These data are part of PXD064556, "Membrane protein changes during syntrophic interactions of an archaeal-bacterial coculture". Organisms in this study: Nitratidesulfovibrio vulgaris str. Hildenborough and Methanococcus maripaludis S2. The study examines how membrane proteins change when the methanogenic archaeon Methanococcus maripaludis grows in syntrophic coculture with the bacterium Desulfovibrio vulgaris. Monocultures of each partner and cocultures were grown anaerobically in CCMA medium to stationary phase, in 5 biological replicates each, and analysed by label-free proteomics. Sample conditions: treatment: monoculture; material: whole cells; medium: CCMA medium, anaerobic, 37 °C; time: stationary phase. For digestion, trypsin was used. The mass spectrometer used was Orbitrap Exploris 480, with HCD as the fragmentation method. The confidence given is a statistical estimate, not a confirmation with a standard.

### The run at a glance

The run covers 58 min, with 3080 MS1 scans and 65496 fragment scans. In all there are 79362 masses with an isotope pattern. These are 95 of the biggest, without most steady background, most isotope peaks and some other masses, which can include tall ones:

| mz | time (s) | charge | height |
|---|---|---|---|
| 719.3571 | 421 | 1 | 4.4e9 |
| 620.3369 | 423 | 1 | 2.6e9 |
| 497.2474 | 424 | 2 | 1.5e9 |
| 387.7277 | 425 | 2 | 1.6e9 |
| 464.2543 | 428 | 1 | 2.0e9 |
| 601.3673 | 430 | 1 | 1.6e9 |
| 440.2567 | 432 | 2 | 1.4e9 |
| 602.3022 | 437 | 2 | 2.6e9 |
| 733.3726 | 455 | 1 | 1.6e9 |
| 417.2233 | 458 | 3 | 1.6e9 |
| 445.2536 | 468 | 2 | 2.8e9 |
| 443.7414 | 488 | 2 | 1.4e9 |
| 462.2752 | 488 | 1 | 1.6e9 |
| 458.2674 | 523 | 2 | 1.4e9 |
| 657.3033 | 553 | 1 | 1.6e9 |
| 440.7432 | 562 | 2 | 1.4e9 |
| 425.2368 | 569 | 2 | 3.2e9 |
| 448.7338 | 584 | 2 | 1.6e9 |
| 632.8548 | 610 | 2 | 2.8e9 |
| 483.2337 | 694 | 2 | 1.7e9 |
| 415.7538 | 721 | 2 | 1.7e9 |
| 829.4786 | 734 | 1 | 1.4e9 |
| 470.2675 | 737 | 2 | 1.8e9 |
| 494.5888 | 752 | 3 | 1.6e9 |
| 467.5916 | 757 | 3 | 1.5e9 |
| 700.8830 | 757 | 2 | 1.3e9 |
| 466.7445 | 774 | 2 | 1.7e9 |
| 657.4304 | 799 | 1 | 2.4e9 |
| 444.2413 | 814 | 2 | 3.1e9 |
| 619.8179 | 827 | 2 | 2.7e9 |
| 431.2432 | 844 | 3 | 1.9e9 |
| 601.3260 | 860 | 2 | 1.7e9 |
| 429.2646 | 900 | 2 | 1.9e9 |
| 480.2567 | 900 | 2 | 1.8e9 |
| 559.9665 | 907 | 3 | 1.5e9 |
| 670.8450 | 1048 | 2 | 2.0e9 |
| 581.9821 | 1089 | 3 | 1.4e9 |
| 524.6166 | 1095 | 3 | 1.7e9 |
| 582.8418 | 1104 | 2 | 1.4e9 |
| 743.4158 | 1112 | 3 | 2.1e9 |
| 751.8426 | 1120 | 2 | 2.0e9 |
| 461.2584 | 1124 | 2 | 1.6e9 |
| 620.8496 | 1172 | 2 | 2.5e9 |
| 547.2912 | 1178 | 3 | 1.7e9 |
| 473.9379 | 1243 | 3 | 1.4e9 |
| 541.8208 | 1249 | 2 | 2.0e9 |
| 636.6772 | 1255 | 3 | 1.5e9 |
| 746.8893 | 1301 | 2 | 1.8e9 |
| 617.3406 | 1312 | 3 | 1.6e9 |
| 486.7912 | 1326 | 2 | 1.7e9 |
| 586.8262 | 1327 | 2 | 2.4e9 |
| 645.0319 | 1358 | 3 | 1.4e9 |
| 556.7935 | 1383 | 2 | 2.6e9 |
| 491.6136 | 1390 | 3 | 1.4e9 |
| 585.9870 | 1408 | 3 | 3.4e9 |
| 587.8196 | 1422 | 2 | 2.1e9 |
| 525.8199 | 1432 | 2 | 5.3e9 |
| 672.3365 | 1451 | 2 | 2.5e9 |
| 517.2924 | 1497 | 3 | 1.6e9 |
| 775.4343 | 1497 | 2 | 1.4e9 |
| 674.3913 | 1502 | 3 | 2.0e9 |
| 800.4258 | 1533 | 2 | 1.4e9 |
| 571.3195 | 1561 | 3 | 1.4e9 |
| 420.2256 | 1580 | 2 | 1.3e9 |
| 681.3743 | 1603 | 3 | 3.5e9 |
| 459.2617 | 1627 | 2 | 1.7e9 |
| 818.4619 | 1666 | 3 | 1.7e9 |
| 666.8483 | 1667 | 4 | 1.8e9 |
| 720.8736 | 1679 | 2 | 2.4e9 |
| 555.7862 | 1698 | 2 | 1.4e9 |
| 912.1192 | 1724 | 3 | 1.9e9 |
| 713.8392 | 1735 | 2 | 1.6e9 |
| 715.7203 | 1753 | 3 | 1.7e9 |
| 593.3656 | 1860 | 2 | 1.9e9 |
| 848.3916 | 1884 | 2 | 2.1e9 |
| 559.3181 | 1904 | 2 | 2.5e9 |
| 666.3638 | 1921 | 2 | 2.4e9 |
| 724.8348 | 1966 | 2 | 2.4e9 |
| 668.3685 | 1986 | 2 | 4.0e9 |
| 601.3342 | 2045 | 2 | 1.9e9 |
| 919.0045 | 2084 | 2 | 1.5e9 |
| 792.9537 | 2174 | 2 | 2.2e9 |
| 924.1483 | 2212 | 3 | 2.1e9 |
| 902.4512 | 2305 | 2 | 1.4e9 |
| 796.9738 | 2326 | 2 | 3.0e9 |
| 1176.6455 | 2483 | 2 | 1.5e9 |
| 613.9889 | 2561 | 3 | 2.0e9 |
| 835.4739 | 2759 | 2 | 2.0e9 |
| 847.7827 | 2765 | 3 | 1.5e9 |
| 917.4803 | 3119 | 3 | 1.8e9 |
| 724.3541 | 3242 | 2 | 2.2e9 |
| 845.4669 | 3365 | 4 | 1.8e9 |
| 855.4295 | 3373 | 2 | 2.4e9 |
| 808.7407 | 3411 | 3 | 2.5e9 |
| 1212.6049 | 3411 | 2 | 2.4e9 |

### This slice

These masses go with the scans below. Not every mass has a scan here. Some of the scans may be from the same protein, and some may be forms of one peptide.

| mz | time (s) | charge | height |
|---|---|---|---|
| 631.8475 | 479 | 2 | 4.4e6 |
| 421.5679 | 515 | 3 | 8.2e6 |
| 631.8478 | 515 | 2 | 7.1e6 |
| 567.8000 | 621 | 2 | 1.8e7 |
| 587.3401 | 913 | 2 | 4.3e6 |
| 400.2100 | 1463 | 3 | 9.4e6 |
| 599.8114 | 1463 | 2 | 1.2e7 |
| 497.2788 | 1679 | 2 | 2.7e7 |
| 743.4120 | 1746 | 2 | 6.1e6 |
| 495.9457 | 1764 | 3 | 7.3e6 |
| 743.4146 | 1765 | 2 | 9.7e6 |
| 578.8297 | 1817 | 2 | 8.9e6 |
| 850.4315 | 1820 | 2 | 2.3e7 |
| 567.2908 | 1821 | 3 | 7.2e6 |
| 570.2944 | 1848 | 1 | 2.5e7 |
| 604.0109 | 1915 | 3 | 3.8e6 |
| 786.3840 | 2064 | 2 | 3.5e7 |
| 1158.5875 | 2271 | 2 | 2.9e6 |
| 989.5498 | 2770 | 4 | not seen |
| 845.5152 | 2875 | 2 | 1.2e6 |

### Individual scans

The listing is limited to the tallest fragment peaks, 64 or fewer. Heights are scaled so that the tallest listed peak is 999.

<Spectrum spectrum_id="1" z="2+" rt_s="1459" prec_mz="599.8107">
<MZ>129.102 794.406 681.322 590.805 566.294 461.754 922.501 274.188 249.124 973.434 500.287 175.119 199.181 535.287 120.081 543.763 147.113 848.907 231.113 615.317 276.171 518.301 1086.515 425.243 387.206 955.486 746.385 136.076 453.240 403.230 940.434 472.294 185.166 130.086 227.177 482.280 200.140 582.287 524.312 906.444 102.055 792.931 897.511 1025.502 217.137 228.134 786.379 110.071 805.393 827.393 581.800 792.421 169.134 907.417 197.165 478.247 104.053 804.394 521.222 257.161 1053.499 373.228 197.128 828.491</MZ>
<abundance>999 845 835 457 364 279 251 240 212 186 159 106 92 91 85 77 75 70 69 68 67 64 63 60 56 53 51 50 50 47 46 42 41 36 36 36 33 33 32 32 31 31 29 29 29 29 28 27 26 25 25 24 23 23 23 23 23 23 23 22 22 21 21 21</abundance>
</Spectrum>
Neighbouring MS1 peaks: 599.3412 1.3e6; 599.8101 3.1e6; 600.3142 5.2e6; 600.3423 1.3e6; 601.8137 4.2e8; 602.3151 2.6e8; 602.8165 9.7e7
Marked peaks: 102.055 = a1, 120.081 = Imm-F, 136.076 = Imm-Y, 175.119 = y1, 249.124 = a2, 257.161 = y2-NH3, 274.188 = y2, 276.171 = FK internal, 387.206 = b3-H2O, 403.230 = y3, 453.240 = y7-NH3(2+), 461.754 = y7(2+), 500.287 = b4-H2O, 518.301 = b4, 521.222 = IDYE internal, 535.287 = y8(2+), 566.294 = y4, 590.805 = parent-H2O(2+), 615.317 = b5-H2O, 681.322 = y5, 794.406 = y6, 907.417 = b7-H2O, 922.501 = y7
Suggested sequence: EFKIDYEVR (confident, 99%)
Source protein: N5-carboxyaminoimidazole ribonucleotide mutase (purE, Q6M0I8)

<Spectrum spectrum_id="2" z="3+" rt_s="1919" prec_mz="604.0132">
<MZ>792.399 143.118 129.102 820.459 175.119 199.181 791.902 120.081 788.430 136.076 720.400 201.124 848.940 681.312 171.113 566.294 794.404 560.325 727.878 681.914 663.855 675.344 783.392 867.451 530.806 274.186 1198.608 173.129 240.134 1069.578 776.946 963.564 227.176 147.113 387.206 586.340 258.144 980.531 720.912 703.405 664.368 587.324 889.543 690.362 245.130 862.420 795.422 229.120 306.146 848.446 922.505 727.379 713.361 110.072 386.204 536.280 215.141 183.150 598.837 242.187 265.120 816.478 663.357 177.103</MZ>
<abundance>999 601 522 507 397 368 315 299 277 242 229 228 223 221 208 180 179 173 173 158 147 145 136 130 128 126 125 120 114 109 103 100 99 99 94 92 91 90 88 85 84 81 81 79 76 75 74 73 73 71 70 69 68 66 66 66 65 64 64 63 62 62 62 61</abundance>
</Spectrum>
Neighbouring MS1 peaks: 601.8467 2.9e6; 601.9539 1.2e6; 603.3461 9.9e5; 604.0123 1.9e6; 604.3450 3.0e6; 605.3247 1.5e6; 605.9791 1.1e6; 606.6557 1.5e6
Against scan 1, the neutral mass is about 611.41 Da heavier. Shared peaks include scan 1's y1, y2, y4, y5, y6 and y7.
Marked peaks: 120.081 = Imm-F, 136.076 = Imm-Y, 143.118 = a2, 171.113 = b2, 175.119 = y1, 240.134 = b3-H2O, 258.144 = b3, 274.186 = y2, 386.204 = y3-NH3, 566.294 = y4, 663.855 = y10(2+), 681.312 = y5, 720.400 = y11(2+), 776.946 = y12(2+), 794.404 = y6, 820.459 = y13(2+), 922.505 = y7, 1069.578 = y8, 1198.608 = y9
Suggested sequence: AVSILKEFKIDYEVR (confident, 99%)
Source protein: N5-carboxyaminoimidazole ribonucleotide mutase (purE, Q6M0I8)

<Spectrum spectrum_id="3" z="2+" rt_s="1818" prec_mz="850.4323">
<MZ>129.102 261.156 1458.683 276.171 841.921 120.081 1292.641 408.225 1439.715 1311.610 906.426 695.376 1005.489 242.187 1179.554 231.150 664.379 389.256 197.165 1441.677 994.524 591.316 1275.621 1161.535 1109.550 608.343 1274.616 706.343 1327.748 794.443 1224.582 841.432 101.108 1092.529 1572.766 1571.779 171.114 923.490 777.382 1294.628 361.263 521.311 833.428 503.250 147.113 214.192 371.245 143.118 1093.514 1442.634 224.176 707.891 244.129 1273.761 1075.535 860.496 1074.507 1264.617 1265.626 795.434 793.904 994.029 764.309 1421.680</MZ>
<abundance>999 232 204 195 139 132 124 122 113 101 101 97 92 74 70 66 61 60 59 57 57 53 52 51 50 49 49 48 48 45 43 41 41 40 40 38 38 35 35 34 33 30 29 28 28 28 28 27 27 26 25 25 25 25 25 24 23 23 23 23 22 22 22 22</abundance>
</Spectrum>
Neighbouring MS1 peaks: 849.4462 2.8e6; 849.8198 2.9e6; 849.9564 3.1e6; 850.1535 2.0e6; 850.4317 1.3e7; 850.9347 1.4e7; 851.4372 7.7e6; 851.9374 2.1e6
Marked peaks: 101.108 = a1, 120.081 = Imm-F, 214.192 = a2, 224.176 = b2-H2O, 242.187 = b2, 244.129 = y2-NH3, 261.156 = y2, 276.171 = FK internal, 361.263 = a3, 371.245 = b3-H2O, 389.256 = b3, 408.225 = y3, 503.250 = b9(2+), 521.311 = y4, 591.316 = b5, 608.343 = y5, 695.376 = y6, 706.343 = b6, 777.382 = b7, 794.443 = y7, 841.432 = parent-H2O(2+), 841.921 = parent-NH3(2+), 906.426 = b8, 923.490 = y8, 994.524 = y9, 1005.489 = b9, 1074.507 = b10-H2O, 1092.529 = b10, 1109.550 = y10, 1179.554 = b11, 1224.582 = y11, 1275.621 = b12-NH3, 1292.641 = b12, 1311.610 = y12, 1439.715 = b13, 1458.683 = y13, 1571.779 = y14
Suggested sequence: KIFSDDAEVSSLFKN (confident, 99%)
Source protein: N5-carboxyaminoimidazole ribonucleotide mutase (purE, Q6M0I8)

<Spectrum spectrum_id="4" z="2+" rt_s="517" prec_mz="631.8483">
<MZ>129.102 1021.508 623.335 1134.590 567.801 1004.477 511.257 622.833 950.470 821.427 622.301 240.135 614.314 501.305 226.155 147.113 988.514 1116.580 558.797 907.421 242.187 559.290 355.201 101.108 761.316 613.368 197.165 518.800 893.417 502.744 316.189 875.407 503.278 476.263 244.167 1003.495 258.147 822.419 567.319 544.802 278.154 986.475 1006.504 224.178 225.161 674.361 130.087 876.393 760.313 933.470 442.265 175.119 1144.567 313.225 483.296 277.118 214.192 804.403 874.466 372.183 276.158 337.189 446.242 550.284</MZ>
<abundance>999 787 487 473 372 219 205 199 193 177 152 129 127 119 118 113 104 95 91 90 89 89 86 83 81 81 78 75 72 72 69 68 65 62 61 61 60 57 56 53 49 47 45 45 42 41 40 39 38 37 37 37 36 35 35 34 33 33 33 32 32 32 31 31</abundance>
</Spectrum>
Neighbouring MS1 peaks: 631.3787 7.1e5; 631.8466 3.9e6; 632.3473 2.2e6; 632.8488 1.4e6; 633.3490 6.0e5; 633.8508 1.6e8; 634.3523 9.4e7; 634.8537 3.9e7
Marked peaks: 101.108 = a1, 129.102 = y1-H2O, 130.087 = y1-NH3, 147.113 = y1, 214.192 = a2, 224.178 = b2-H2O, 225.161 = b2-NH3, 242.187 = b2, 258.147 = y2-NH3, 277.118 = EF internal, 313.225 = b3, 372.183 = y3-NH3, 442.265 = b4, 502.744 = y8-NH3(2+), 511.257 = y8(2+), 550.284 = b9-NH3(2+), 558.797 = b9(2+), 559.290 = y9-NH3(2+), 567.801 = y9(2+), 622.833 = parent-H2O(2+), 623.335 = parent-NH3(2+), 674.361 = y5, 804.403 = y6-NH3, 821.427 = y6, 950.470 = y7, 988.514 = b8, 1003.495 = y8-H2O, 1004.477 = y8-NH3, 1021.508 = y8, 1116.580 = b9, 1134.590 = y9
Suggested sequence: KLAEFRENQK (confident, 99%)
Source protein: N5-carboxyaminoimidazole ribonucleotide mutase (purE, Q6M0I8)

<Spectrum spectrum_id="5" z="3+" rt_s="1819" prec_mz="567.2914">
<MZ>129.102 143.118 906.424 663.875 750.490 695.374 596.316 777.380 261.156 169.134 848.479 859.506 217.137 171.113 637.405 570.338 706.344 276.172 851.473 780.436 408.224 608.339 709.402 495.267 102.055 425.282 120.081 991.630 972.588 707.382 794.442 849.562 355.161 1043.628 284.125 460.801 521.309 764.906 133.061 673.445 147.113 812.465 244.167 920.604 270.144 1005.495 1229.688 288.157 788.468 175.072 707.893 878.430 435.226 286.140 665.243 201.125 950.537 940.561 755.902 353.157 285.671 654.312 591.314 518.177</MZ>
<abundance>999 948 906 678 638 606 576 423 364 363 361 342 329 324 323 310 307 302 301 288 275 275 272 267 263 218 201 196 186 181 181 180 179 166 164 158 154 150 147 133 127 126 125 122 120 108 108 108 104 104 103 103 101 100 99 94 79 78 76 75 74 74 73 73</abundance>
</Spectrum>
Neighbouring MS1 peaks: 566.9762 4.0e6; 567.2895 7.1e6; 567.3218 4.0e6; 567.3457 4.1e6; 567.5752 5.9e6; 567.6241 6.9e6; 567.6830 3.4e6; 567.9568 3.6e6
Same neutral mass as scan 3, in a different charge state and at about the same time. Shared peaks include that scan's b8, b9, y2, y3, y4, y5, y6 and y7.
Marked peaks: 102.055 = Imm-E, 120.081 = Imm-F, 133.061 = y1, 261.156 = y2, 270.144 = SSL-H2O internal, 288.157 = SSL internal, 408.224 = y3, 435.226 = SSLF internal, 521.309 = y4, 591.314 = b5, 608.339 = y5, 695.374 = y6, 706.344 = b6, 777.380 = b7, 794.442 = y7, 878.430 = a8, 906.424 = b8, 1005.495 = b9
Suggested sequence: KIFSDDAEVSSLFKN (confident, 99%)
Source protein: N5-carboxyaminoimidazole ribonucleotide mutase (purE, Q6M0I8)
Apparently also in the isolation window: KLNAPLIVAAITGGHPK (3+, m/z 567.35): 147.113 = y1, 244.167 = y2, 495.267 = y5, 596.316 = y6, 637.405 = b6, 709.402 = y7, 750.490 = b7, 780.436 = y8, 849.562 = b8, 851.473 = y9, 991.630 = b10

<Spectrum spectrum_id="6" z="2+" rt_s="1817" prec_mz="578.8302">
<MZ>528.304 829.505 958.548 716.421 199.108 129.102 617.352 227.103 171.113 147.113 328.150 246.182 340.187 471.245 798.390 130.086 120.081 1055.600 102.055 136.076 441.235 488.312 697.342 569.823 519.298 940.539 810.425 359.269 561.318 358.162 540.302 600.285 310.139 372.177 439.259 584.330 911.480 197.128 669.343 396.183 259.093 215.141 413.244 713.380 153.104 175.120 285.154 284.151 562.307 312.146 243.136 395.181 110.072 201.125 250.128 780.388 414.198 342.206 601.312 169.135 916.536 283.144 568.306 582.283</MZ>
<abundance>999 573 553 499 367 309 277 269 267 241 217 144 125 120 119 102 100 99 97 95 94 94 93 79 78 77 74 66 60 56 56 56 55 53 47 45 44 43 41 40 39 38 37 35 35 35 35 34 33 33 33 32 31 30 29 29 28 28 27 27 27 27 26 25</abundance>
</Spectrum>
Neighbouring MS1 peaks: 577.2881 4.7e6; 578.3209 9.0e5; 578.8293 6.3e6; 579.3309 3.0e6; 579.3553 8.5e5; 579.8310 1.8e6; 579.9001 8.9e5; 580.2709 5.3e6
Marked peaks: 102.055 = Imm-E, 129.102 = y1-H2O, 130.086 = y1-NH3, 147.113 = y1, 171.113 = a2, 199.108 = b2, 215.141 = EL-CO internal, 227.103 = PE internal, 243.136 = EL internal, 246.182 = y2, 259.093 = EE internal, 310.139 = b3-H2O, 328.150 = b3, 340.187 = PEL internal, 358.162 = VEE internal, 359.269 = y3, 372.177 = EEI internal, 413.244 = a4, 439.259 = PELV internal, 441.235 = b4, 471.245 = ELVE internal, 488.312 = y4, 519.298 = y9-H2O(2+), 528.304 = y9(2+), 540.302 = b5, 569.823 = parent-H2O(2+), 617.352 = y5, 669.343 = b6, 697.342 = PELVEE internal, 716.421 = y6, 798.390 = b7, 829.505 = y7, 911.480 = b8, 940.539 = y8-H2O, 958.548 = y8, 1055.600 = y9
Suggested sequence: TPELVEEIVK (confident, 99%)
Source protein: N5-carboxyaminoimidazole ribonucleotide mutase (purE, Q6M0I8)

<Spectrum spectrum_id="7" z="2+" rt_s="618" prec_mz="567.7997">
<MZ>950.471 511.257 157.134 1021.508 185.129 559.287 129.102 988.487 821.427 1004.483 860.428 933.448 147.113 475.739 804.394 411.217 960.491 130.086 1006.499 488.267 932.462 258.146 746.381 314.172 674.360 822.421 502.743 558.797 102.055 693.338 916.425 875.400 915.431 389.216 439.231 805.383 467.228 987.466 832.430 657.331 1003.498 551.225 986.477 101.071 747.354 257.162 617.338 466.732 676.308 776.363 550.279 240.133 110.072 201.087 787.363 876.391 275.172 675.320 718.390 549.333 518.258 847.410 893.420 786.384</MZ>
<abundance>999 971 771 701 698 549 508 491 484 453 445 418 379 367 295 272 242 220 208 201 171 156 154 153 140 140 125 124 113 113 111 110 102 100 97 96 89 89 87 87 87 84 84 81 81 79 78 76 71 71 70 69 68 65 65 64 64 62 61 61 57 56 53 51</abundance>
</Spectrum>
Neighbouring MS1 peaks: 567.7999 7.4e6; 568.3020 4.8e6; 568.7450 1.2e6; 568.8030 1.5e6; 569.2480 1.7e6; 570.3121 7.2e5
Against scan 4, the neutral mass is about 128.10 Da lighter. Recurring here: scan 4's y1, y5, y6, y7, y8 and y8(2+). Shifted by that mass: that scan's b3 to 185.129 (b2 here), b4 to 314.172 (b3 here), b8 to 860.428 (b7 here), b9 to 988.487 (b8 here).
Marked peaks: 101.071 = Imm-Q, 102.055 = Imm-E, 129.102 = y1-H2O, 130.086 = y1-NH3, 147.113 = y1, 157.134 = a2, 185.129 = b2, 201.087 = AE internal, 257.162 = y2-H2O, 258.146 = y2-NH3, 275.172 = y2, 314.172 = b3, 389.216 = y3, 411.217 = y6(2+), 466.732 = y7-H2O(2+), 467.228 = y7-NH3(2+), 475.739 = y7(2+), 502.743 = y8-NH3(2+), 511.257 = y8(2+), 518.258 = y4, 558.797 = parent-H2O(2+), 559.287 = parent-NH3(2+), 617.338 = b5, 657.331 = y5-NH3, 674.360 = y5, 718.390 = a6, 746.381 = b6, 804.394 = y6-NH3, 821.427 = y6, 832.430 = a7, 860.428 = b7, 932.462 = y7-H2O, 933.448 = y7-NH3, 950.471 = y7, 960.491 = a8, 988.487 = b8, 1003.498 = y8-H2O, 1004.483 = y8-NH3, 1021.508 = y8
Suggested sequence: LAEFRENQK (confident, 99%)
Source protein: N5-carboxyaminoimidazole ribonucleotide mutase (purE, Q6M0I8)

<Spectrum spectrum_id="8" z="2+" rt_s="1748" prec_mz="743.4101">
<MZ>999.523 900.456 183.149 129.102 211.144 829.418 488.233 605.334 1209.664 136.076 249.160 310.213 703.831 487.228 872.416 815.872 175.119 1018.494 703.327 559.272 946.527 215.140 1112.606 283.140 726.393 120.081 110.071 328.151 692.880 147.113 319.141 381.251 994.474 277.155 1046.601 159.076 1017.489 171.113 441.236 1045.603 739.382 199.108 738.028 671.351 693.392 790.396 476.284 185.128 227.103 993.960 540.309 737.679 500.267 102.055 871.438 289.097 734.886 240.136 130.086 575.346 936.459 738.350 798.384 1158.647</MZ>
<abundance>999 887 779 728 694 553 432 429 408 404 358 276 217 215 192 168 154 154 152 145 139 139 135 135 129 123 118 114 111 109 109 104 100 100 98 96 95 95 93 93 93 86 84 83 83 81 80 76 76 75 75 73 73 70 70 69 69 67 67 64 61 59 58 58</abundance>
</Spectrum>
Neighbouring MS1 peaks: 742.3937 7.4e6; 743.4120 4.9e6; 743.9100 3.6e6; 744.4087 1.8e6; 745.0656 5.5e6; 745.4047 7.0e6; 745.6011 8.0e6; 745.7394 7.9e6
Against scan 6, the neutral mass is about 329.16 Da heavier. The peaks in common include that scan's b2, b3, b4, b5, b7 and y1. Moved by the same mass, divided by the ion's charge: scan 6's y2 to 575.346 (y5 here), y5 to 946.527 (y8 here), y6 to 1045.603 (y9 here), y9(2+) to 692.880 (y12(2+) here).
Marked peaks: 102.055 = Imm-E, 129.102 = y1-H2O, 130.086 = y1-NH3, 147.113 = y1, 171.113 = a2, 199.108 = b2, 328.151 = b3, 441.236 = b4, 476.284 = y4, 540.309 = b5, 575.346 = y5, 692.880 = y12(2+), 734.886 = parent-NH3(2+), 798.384 = b7, 946.527 = y8, 1045.603 = y9, 1046.601 = y9 iso1
Suggested sequence: TPELVEEIVKNSK (fairly confident, 90%)
Source protein: N5-carboxyaminoimidazole ribonucleotide mutase (purE, Q6M0I8)

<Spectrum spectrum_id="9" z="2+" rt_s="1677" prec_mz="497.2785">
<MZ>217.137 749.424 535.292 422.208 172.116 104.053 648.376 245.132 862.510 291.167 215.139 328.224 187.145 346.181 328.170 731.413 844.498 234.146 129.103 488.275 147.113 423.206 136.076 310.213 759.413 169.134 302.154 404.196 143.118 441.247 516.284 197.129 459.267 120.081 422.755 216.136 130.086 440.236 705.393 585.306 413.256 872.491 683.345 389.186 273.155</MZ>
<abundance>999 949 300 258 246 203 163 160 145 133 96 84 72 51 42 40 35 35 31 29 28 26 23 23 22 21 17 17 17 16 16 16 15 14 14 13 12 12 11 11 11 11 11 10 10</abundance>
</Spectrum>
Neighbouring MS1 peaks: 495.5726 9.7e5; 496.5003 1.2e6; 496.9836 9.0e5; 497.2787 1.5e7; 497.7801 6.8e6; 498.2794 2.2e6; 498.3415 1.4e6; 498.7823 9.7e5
Marked peaks: 104.053 = Imm-M, 129.103 = y1-H2O, 130.086 = y1-NH3, 147.113 = y1, 187.145 = IT-CO internal, 197.129 = IT-H2O internal, 215.139 = IT internal, 216.136 = y2-H2O, 217.137 = a2, 234.146 = y2, 245.132 = b2, 273.155 = y3-H2O, 291.167 = y3, 302.154 = IMG internal, 310.213 = ITI-H2O internal, 328.170 = b3-H2O, 328.224 = ITI internal, 346.181 = b3, 389.186 = IMGS internal, 404.196 = y4-H2O, 422.208 = y4, 422.755 = y8-H2O(2+), 459.267 = b4, 488.275 = parent-H2O(2+), 535.292 = y5, 648.376 = y6, 731.413 = y7-H2O, 749.424 = y7, 844.498 = y8-H2O, 862.510 = y8
Suggested sequence: MITIIMGSK (confident, 99%)
Source protein: N5-carboxyaminoimidazole ribonucleotide mutase (purE, Q6M0I8)

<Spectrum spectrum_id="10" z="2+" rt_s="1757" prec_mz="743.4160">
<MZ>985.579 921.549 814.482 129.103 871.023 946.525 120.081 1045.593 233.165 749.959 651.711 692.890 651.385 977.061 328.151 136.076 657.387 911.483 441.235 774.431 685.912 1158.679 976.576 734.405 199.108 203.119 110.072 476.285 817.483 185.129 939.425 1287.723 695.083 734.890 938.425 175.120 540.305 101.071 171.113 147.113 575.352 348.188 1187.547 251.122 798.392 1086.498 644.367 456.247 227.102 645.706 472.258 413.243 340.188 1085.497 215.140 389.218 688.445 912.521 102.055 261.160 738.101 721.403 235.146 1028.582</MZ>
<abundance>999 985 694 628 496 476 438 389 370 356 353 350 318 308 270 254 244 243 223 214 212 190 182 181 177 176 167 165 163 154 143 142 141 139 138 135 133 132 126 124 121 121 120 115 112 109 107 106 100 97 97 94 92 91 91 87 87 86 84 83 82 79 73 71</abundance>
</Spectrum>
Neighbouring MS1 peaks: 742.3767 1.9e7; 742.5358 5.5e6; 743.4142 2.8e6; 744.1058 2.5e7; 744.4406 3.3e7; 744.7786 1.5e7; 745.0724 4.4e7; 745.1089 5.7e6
Same precursor as scan 8 and at about the same time. Shared peaks include scan 8's b5, b7, y1, y4, y5, y8, y9 and y12(2+).
Marked peaks: 102.055 = Imm-E, 129.103 = y1-H2O, 147.113 = y1, 171.113 = a2, 199.108 = b2, 328.151 = b3, 340.188 = PEL internal, 348.188 = y3, 413.243 = a4, 441.235 = b4, 476.285 = y4, 540.305 = b5, 575.352 = y5, 644.367 = y11(2+), 688.445 = y6, 692.890 = y12(2+), 734.405 = parent-H2O(2+), 798.392 = b7, 817.483 = y7, 911.483 = b8, 946.525 = y8, 1045.593 = y9, 1158.679 = y10, 1287.723 = y11
Suggested sequence: TPELVEEIVKNSK (confident, 99%)
Source protein: N5-carboxyaminoimidazole ribonucleotide mutase (purE, Q6M0I8)

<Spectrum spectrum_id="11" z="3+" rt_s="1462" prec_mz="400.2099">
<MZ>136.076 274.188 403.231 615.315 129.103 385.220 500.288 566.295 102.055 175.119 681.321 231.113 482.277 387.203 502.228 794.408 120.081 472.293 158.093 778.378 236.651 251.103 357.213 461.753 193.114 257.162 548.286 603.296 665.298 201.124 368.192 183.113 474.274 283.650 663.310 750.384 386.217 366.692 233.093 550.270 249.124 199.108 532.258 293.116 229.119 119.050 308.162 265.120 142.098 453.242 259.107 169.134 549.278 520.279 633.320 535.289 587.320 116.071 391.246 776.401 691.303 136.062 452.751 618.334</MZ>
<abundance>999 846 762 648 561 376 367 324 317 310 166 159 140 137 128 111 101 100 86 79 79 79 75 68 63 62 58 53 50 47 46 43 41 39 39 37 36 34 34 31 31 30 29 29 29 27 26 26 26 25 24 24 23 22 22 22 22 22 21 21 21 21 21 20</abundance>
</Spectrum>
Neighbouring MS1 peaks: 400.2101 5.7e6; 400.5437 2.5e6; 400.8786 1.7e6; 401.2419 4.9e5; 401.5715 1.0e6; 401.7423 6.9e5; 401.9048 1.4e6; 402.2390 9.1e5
Same neutral mass as scan 1, in a different charge state and at about the same time. The peaks in common include that scan's y1, y2, y3, y4, y5, y6, y7(2+) and y8(2+).
Marked peaks: 102.055 = a1, 120.081 = Imm-F, 136.076 = Imm-Y, 158.093 = y1-NH3, 175.119 = y1, 193.114 = y3-H2O(2+), 201.124 = ID-CO internal, 229.119 = ID internal, 249.124 = a2, 257.162 = y2-NH3, 259.107 = b2-H2O, 265.120 = YE-CO internal, 274.188 = y2, 283.650 = y4(2+), 293.116 = YE internal, 308.162 = b5-H2O(2+), 357.213 = KID internal, 385.220 = y3-H2O, 387.203 = b3-H2O, 403.231 = y3, 452.751 = y7-H2O(2+), 453.242 = y7-NH3(2+), 461.753 = y7(2+), 500.288 = b4-H2O, 520.279 = KIDY internal, 535.289 = y8(2+), 548.286 = y4-H2O, 566.295 = y4, 615.315 = b5-H2O, 633.320 = b5, 663.310 = y5-H2O, 681.321 = y5, 776.401 = y6-H2O, 778.378 = b6-H2O, 794.408 = y6
Suggested sequence: EFKIDYEVR (confident, 99%)
Source protein: N5-carboxyaminoimidazole ribonucleotide mutase (purE, Q6M0I8)

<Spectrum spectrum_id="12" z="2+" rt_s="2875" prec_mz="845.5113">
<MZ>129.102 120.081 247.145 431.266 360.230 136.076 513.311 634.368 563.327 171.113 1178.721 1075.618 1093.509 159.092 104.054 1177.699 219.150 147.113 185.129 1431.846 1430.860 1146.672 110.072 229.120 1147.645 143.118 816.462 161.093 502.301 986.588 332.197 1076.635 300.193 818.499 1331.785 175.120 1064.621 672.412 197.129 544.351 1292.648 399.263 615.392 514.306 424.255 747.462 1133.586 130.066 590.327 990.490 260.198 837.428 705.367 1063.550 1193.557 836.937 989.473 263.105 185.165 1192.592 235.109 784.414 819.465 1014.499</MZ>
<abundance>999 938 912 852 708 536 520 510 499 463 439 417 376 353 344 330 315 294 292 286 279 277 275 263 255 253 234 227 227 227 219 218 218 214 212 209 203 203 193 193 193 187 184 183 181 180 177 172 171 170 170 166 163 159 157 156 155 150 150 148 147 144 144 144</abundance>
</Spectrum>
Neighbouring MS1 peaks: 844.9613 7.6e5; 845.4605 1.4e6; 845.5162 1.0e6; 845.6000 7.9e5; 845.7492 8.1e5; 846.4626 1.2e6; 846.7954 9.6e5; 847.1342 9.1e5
Marked peaks: 110.072 = Imm-H, 120.081 = Imm-F, 161.093 = y2, 219.150 = a2, 247.145 = b2, 332.197 = FIA internal, 360.230 = b3, 424.255 = PGVVA internal, 431.266 = b4, 513.311 = y6, 544.351 = b5, 615.392 = b6, 672.412 = b7, 1064.621 = b11, 1075.618 = y12, 1146.672 = y13, 1177.699 = b12, 1331.785 = b14, 1430.860 = b15
Suggested sequence: VFIAIAGLAAHLPGVVAA (confident, 99%)
Source protein: N5-carboxyaminoimidazole ribonucleotide mutase (purE, Q6M0I8)

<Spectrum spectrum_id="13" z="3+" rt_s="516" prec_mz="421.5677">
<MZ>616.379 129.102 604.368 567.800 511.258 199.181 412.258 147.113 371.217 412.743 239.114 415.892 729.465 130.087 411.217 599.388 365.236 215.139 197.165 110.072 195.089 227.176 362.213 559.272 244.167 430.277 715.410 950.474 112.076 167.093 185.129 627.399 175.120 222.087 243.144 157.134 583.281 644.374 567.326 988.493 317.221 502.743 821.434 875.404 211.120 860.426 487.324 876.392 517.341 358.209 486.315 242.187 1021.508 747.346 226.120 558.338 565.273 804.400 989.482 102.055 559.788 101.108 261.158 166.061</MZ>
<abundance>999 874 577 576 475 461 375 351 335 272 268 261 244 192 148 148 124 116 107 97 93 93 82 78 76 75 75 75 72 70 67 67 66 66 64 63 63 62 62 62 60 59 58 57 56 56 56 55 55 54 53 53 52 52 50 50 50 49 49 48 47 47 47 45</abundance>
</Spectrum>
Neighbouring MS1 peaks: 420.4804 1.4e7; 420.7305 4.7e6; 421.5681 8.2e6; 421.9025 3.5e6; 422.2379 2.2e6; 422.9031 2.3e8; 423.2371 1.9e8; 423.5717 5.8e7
The same neutral mass as scan 4, at another charge and at about the same time. The peaks in common include that scan's b2, y1, y6, y7, y8, y8(2+) and y9(2+).
Marked peaks: 101.108 = a1, 102.055 = Imm-E, 129.102 = y1-H2O, 130.087 = y1-NH3, 147.113 = y1, 242.187 = b2, 411.217 = y6(2+), 415.892 = parent-NH3(3+), 502.743 = y8-NH3(2+), 511.258 = y8(2+), 567.800 = y9(2+), 804.400 = y6-NH3, 821.434 = y6, 950.474 = y7, 1021.508 = y8
Suggested sequence: KLAEFRENQK (confident, 98%)
Source protein: N5-carboxyaminoimidazole ribonucleotide mutase (purE, Q6M0I8)

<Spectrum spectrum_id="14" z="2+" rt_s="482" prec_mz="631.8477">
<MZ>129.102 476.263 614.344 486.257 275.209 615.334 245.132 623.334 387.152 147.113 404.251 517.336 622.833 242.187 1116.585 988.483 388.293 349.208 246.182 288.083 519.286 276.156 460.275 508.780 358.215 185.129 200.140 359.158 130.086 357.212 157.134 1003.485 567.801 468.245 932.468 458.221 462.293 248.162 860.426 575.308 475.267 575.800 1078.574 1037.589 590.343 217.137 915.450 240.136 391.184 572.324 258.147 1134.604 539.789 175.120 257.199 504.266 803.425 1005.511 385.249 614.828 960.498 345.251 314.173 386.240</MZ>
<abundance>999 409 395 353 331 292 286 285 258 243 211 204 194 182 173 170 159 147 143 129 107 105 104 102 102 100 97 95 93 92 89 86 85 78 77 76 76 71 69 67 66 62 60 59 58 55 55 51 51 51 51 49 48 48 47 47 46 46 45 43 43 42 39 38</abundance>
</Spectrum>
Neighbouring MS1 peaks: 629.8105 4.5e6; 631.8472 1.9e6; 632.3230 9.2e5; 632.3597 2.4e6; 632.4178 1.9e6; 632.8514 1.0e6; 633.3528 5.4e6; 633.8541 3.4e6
Compared with scan 7, the neutral mass is about 128.10 Da heavier. Recurring here: scan 7's b2, b3, b7, b8 and y1. Shifted by that mass, divided by the ion's charge: that scan's y6(2+) to 475.267 (y7(2+) here), y7 to 1078.574 (y8 here), y7(2+) to 539.789 (y8(2+) here), y8(2+) to 575.308 (y9(2+) here).
Marked peaks: 129.102 = y1-H2O, 130.086 = y1-NH3, 147.113 = y1, 157.134 = a2, 185.129 = b2, 257.199 = y2-H2O, 275.209 = y2, 314.173 = b3, 386.240 = y3-NH3, 475.267 = y7(2+), 539.789 = y8(2+), 575.308 = y9(2+), 622.833 = parent-H2O(2+), 623.334 = parent-NH3(2+), 860.426 = b7, 960.498 = a8, 988.483 = b8, 1078.574 = y8, 1116.585 = b9
Suggested sequence: LAEFRENQKK (confident, 99%)
Source protein: N5-carboxyaminoimidazole ribonucleotide mutase (purE, Q6M0I8)

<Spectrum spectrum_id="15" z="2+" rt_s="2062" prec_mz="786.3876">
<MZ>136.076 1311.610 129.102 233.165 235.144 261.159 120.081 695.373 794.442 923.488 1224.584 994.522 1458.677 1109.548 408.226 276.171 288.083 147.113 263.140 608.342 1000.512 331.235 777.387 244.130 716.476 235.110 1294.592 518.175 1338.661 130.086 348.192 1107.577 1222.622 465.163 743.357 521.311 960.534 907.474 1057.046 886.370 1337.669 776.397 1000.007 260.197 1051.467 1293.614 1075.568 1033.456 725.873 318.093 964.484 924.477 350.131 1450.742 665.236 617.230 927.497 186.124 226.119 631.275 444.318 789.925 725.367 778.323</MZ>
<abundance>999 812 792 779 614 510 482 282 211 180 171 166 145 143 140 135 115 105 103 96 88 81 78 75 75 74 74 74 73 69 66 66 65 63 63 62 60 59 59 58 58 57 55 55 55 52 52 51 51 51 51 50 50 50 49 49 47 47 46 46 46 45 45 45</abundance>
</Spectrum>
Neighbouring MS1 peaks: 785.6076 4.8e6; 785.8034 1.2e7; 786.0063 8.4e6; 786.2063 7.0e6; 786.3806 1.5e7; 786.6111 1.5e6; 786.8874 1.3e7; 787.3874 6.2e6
Compared with scan 3, the neutral mass is about 128.09 Da lighter. Recurring here: scan 3's y5, y6, y7, y8, y9, y10, y11 and y13. Moved by the same mass: that scan's b3 to 261.159 (b2 here), b8 to 778.323 (b7 here), b11 to 1051.467 (b10 here), b13 to 1311.610 (b12 here).
Marked peaks: 120.081 = Imm-F, 233.165 = a2, 235.110 = FS internal, 244.130 = y2-NH3, 261.159 = b2, 276.171 = FK internal, 318.093 = SDD internal, 348.192 = b3, 408.226 = y3, 465.163 = FSDD internal, 521.311 = y4, 608.342 = y5, 631.275 = b6-H2O, 695.373 = y6, 777.387 = parent-H2O(2+), 778.323 = b7, 794.442 = y7, 923.488 = y8, 994.522 = y9, 1033.456 = b10-H2O, 1051.467 = b10, 1109.548 = y10, 1224.584 = y11, 1293.614 = b12-H2O, 1294.592 = y12-NH3, 1311.610 = b12, 1458.677 = y13
Suggested sequence: IFSDDAEVSSLFKN (confident, 99%)
Source protein: N5-carboxyaminoimidazole ribonucleotide mutase (purE, Q6M0I8)

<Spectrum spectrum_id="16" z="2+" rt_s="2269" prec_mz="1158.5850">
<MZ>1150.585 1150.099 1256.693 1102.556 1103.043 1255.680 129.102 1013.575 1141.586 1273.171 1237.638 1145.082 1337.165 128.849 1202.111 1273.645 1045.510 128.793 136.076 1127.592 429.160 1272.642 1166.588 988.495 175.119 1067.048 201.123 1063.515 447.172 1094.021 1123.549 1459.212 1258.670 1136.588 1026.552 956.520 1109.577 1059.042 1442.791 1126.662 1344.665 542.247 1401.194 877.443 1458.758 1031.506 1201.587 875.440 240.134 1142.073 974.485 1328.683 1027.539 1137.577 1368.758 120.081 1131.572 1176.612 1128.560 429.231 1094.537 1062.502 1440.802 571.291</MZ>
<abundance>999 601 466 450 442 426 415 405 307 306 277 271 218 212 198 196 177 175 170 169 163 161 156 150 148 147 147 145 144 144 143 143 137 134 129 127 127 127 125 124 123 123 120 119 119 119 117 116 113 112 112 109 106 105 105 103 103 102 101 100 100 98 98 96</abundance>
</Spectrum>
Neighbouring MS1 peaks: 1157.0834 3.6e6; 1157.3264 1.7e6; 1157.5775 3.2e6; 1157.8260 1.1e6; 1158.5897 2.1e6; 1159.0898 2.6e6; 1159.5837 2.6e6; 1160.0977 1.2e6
Marked peaks: none
Suggested sequence: no reliable match

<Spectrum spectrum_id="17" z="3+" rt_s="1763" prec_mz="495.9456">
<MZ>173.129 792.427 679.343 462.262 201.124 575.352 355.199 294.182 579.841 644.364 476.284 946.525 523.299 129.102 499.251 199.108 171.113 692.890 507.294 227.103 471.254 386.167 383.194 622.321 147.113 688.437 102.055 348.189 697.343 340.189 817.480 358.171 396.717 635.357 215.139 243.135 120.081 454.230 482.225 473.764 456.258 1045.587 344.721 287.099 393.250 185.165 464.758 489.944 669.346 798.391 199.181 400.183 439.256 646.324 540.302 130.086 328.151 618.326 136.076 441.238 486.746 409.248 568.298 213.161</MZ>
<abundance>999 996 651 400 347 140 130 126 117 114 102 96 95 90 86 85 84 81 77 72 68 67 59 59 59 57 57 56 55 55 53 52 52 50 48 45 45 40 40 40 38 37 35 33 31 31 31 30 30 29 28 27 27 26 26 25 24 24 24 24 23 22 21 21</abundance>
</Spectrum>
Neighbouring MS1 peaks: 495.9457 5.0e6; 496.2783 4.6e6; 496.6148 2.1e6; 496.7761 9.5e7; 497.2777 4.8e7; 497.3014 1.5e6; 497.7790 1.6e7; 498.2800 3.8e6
The same neutral mass as scan 10, at another charge and at about the same time. Recurring here: that scan's y4, y5, y6, y7, y8, y9, y11(2+) and y12(2+).
Marked peaks: 102.055 = Imm-E, 129.102 = y1-H2O, 130.086 = y1-NH3, 147.113 = y1, 171.113 = a2, 199.108 = b2, 328.151 = b3, 340.189 = PEL internal, 344.721 = y6(2+), 348.189 = y3, 409.248 = y7(2+), 439.256 = PELV internal, 441.238 = b4, 462.262 = y12(3+), 464.758 = y8-H2O(2+), 473.764 = y8(2+), 476.284 = y4, 489.944 = parent-H2O(3+), 523.299 = y9(2+), 540.302 = b5, 568.298 = PELVE internal, 575.352 = y5, 579.841 = y10(2+), 618.326 = b11-NH3(2+), 635.357 = y11-H2O(2+), 644.364 = y11(2+), 669.346 = b6, 688.437 = y6, 692.890 = y12(2+), 697.343 = PELVEE internal, 798.391 = b7, 817.480 = y7, 946.525 = y8, 1045.587 = y9
Suggested sequence: TPELVEEIVKNSK (confident, 99%)
Source protein: N5-carboxyaminoimidazole ribonucleotide mutase (purE, Q6M0I8)

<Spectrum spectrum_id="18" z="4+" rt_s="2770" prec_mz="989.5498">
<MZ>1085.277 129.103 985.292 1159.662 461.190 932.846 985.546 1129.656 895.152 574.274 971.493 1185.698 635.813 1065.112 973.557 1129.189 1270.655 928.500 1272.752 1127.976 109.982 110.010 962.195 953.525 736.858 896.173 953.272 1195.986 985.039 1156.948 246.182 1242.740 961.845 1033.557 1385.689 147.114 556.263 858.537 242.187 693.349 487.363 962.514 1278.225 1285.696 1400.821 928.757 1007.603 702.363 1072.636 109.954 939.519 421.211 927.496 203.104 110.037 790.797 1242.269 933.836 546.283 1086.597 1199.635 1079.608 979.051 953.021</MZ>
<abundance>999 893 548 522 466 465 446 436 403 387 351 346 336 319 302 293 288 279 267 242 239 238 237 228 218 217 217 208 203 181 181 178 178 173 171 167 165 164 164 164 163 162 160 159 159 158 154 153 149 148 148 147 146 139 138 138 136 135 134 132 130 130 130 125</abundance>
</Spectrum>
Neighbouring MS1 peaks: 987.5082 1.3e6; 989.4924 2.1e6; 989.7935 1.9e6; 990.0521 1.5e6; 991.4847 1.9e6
Marked peaks: none
Suggested sequence: none found

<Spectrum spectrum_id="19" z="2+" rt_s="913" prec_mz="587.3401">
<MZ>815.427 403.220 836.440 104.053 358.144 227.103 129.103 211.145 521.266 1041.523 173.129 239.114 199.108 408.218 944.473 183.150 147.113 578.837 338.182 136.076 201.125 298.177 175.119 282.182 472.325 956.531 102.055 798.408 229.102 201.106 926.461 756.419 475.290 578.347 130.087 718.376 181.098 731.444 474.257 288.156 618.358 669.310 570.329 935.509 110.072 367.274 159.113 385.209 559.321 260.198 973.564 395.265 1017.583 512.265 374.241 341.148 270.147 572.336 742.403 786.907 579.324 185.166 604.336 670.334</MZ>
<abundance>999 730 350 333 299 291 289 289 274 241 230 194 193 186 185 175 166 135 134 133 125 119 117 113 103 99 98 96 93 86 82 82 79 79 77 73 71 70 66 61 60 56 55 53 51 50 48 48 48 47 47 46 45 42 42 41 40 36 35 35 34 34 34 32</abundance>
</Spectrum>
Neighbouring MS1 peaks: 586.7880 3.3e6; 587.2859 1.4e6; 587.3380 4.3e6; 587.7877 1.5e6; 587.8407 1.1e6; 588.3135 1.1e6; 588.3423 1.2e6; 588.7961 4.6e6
Marked peaks: none
Suggested sequence: unknown
Some peaks fit a peptide that may have been co-isolated: MPEPNETNLK (2+, m/z 586.79): 147.113 = y1, 229.102 = b2, 260.198 = y2, 358.144 = b3, 374.241 = y3, 475.290 = y4, 718.376 = y6, 815.427 = y7, 944.473 = y8, 1041.523 = y9

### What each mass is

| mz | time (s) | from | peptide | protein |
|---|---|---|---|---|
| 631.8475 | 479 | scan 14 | LAEFRENQKK | purE |
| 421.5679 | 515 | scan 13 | KLAEFRENQK | purE |
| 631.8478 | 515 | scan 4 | KLAEFRENQK | purE |
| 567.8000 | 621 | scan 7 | LAEFRENQK | purE |
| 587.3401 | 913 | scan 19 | unknown | - |
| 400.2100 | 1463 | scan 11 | EFKIDYEVR | purE |
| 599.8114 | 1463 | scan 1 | EFKIDYEVR | purE |
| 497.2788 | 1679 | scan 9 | MITIIMGSK | purE |
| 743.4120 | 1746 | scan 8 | TPELVEEIVKNSK | purE |
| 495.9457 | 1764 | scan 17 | TPELVEEIVKNSK | purE |
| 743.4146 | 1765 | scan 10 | TPELVEEIVKNSK | purE |
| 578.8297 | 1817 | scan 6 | TPELVEEIVK | purE |
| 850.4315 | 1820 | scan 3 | KIFSDDAEVSSLFKN | purE |
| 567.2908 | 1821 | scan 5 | KIFSDDAEVSSLFKN | purE |
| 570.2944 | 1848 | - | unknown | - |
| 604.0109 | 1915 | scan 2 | AVSILKEFKIDYEVR | purE |
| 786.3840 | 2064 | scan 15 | IFSDDAEVSSLFKN | purE |
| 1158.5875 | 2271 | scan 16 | unknown | - |
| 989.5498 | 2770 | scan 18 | unknown | - |
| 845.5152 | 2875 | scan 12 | VFIAIAGLAAHLPGVVAA | purE |

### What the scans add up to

- Scans 1, 2, 3, 4, 5, 6, 7, 8, 9, 10, 11, 12, 13, 14, 15 and 17: 11 peptides of N5-carboxyaminoimidazole ribonucleotide mutase (purE, Q6M0I8). These scans cover residues 1-9, 18-32, 39-51, 54-71 and 133-158 of its 158 residues.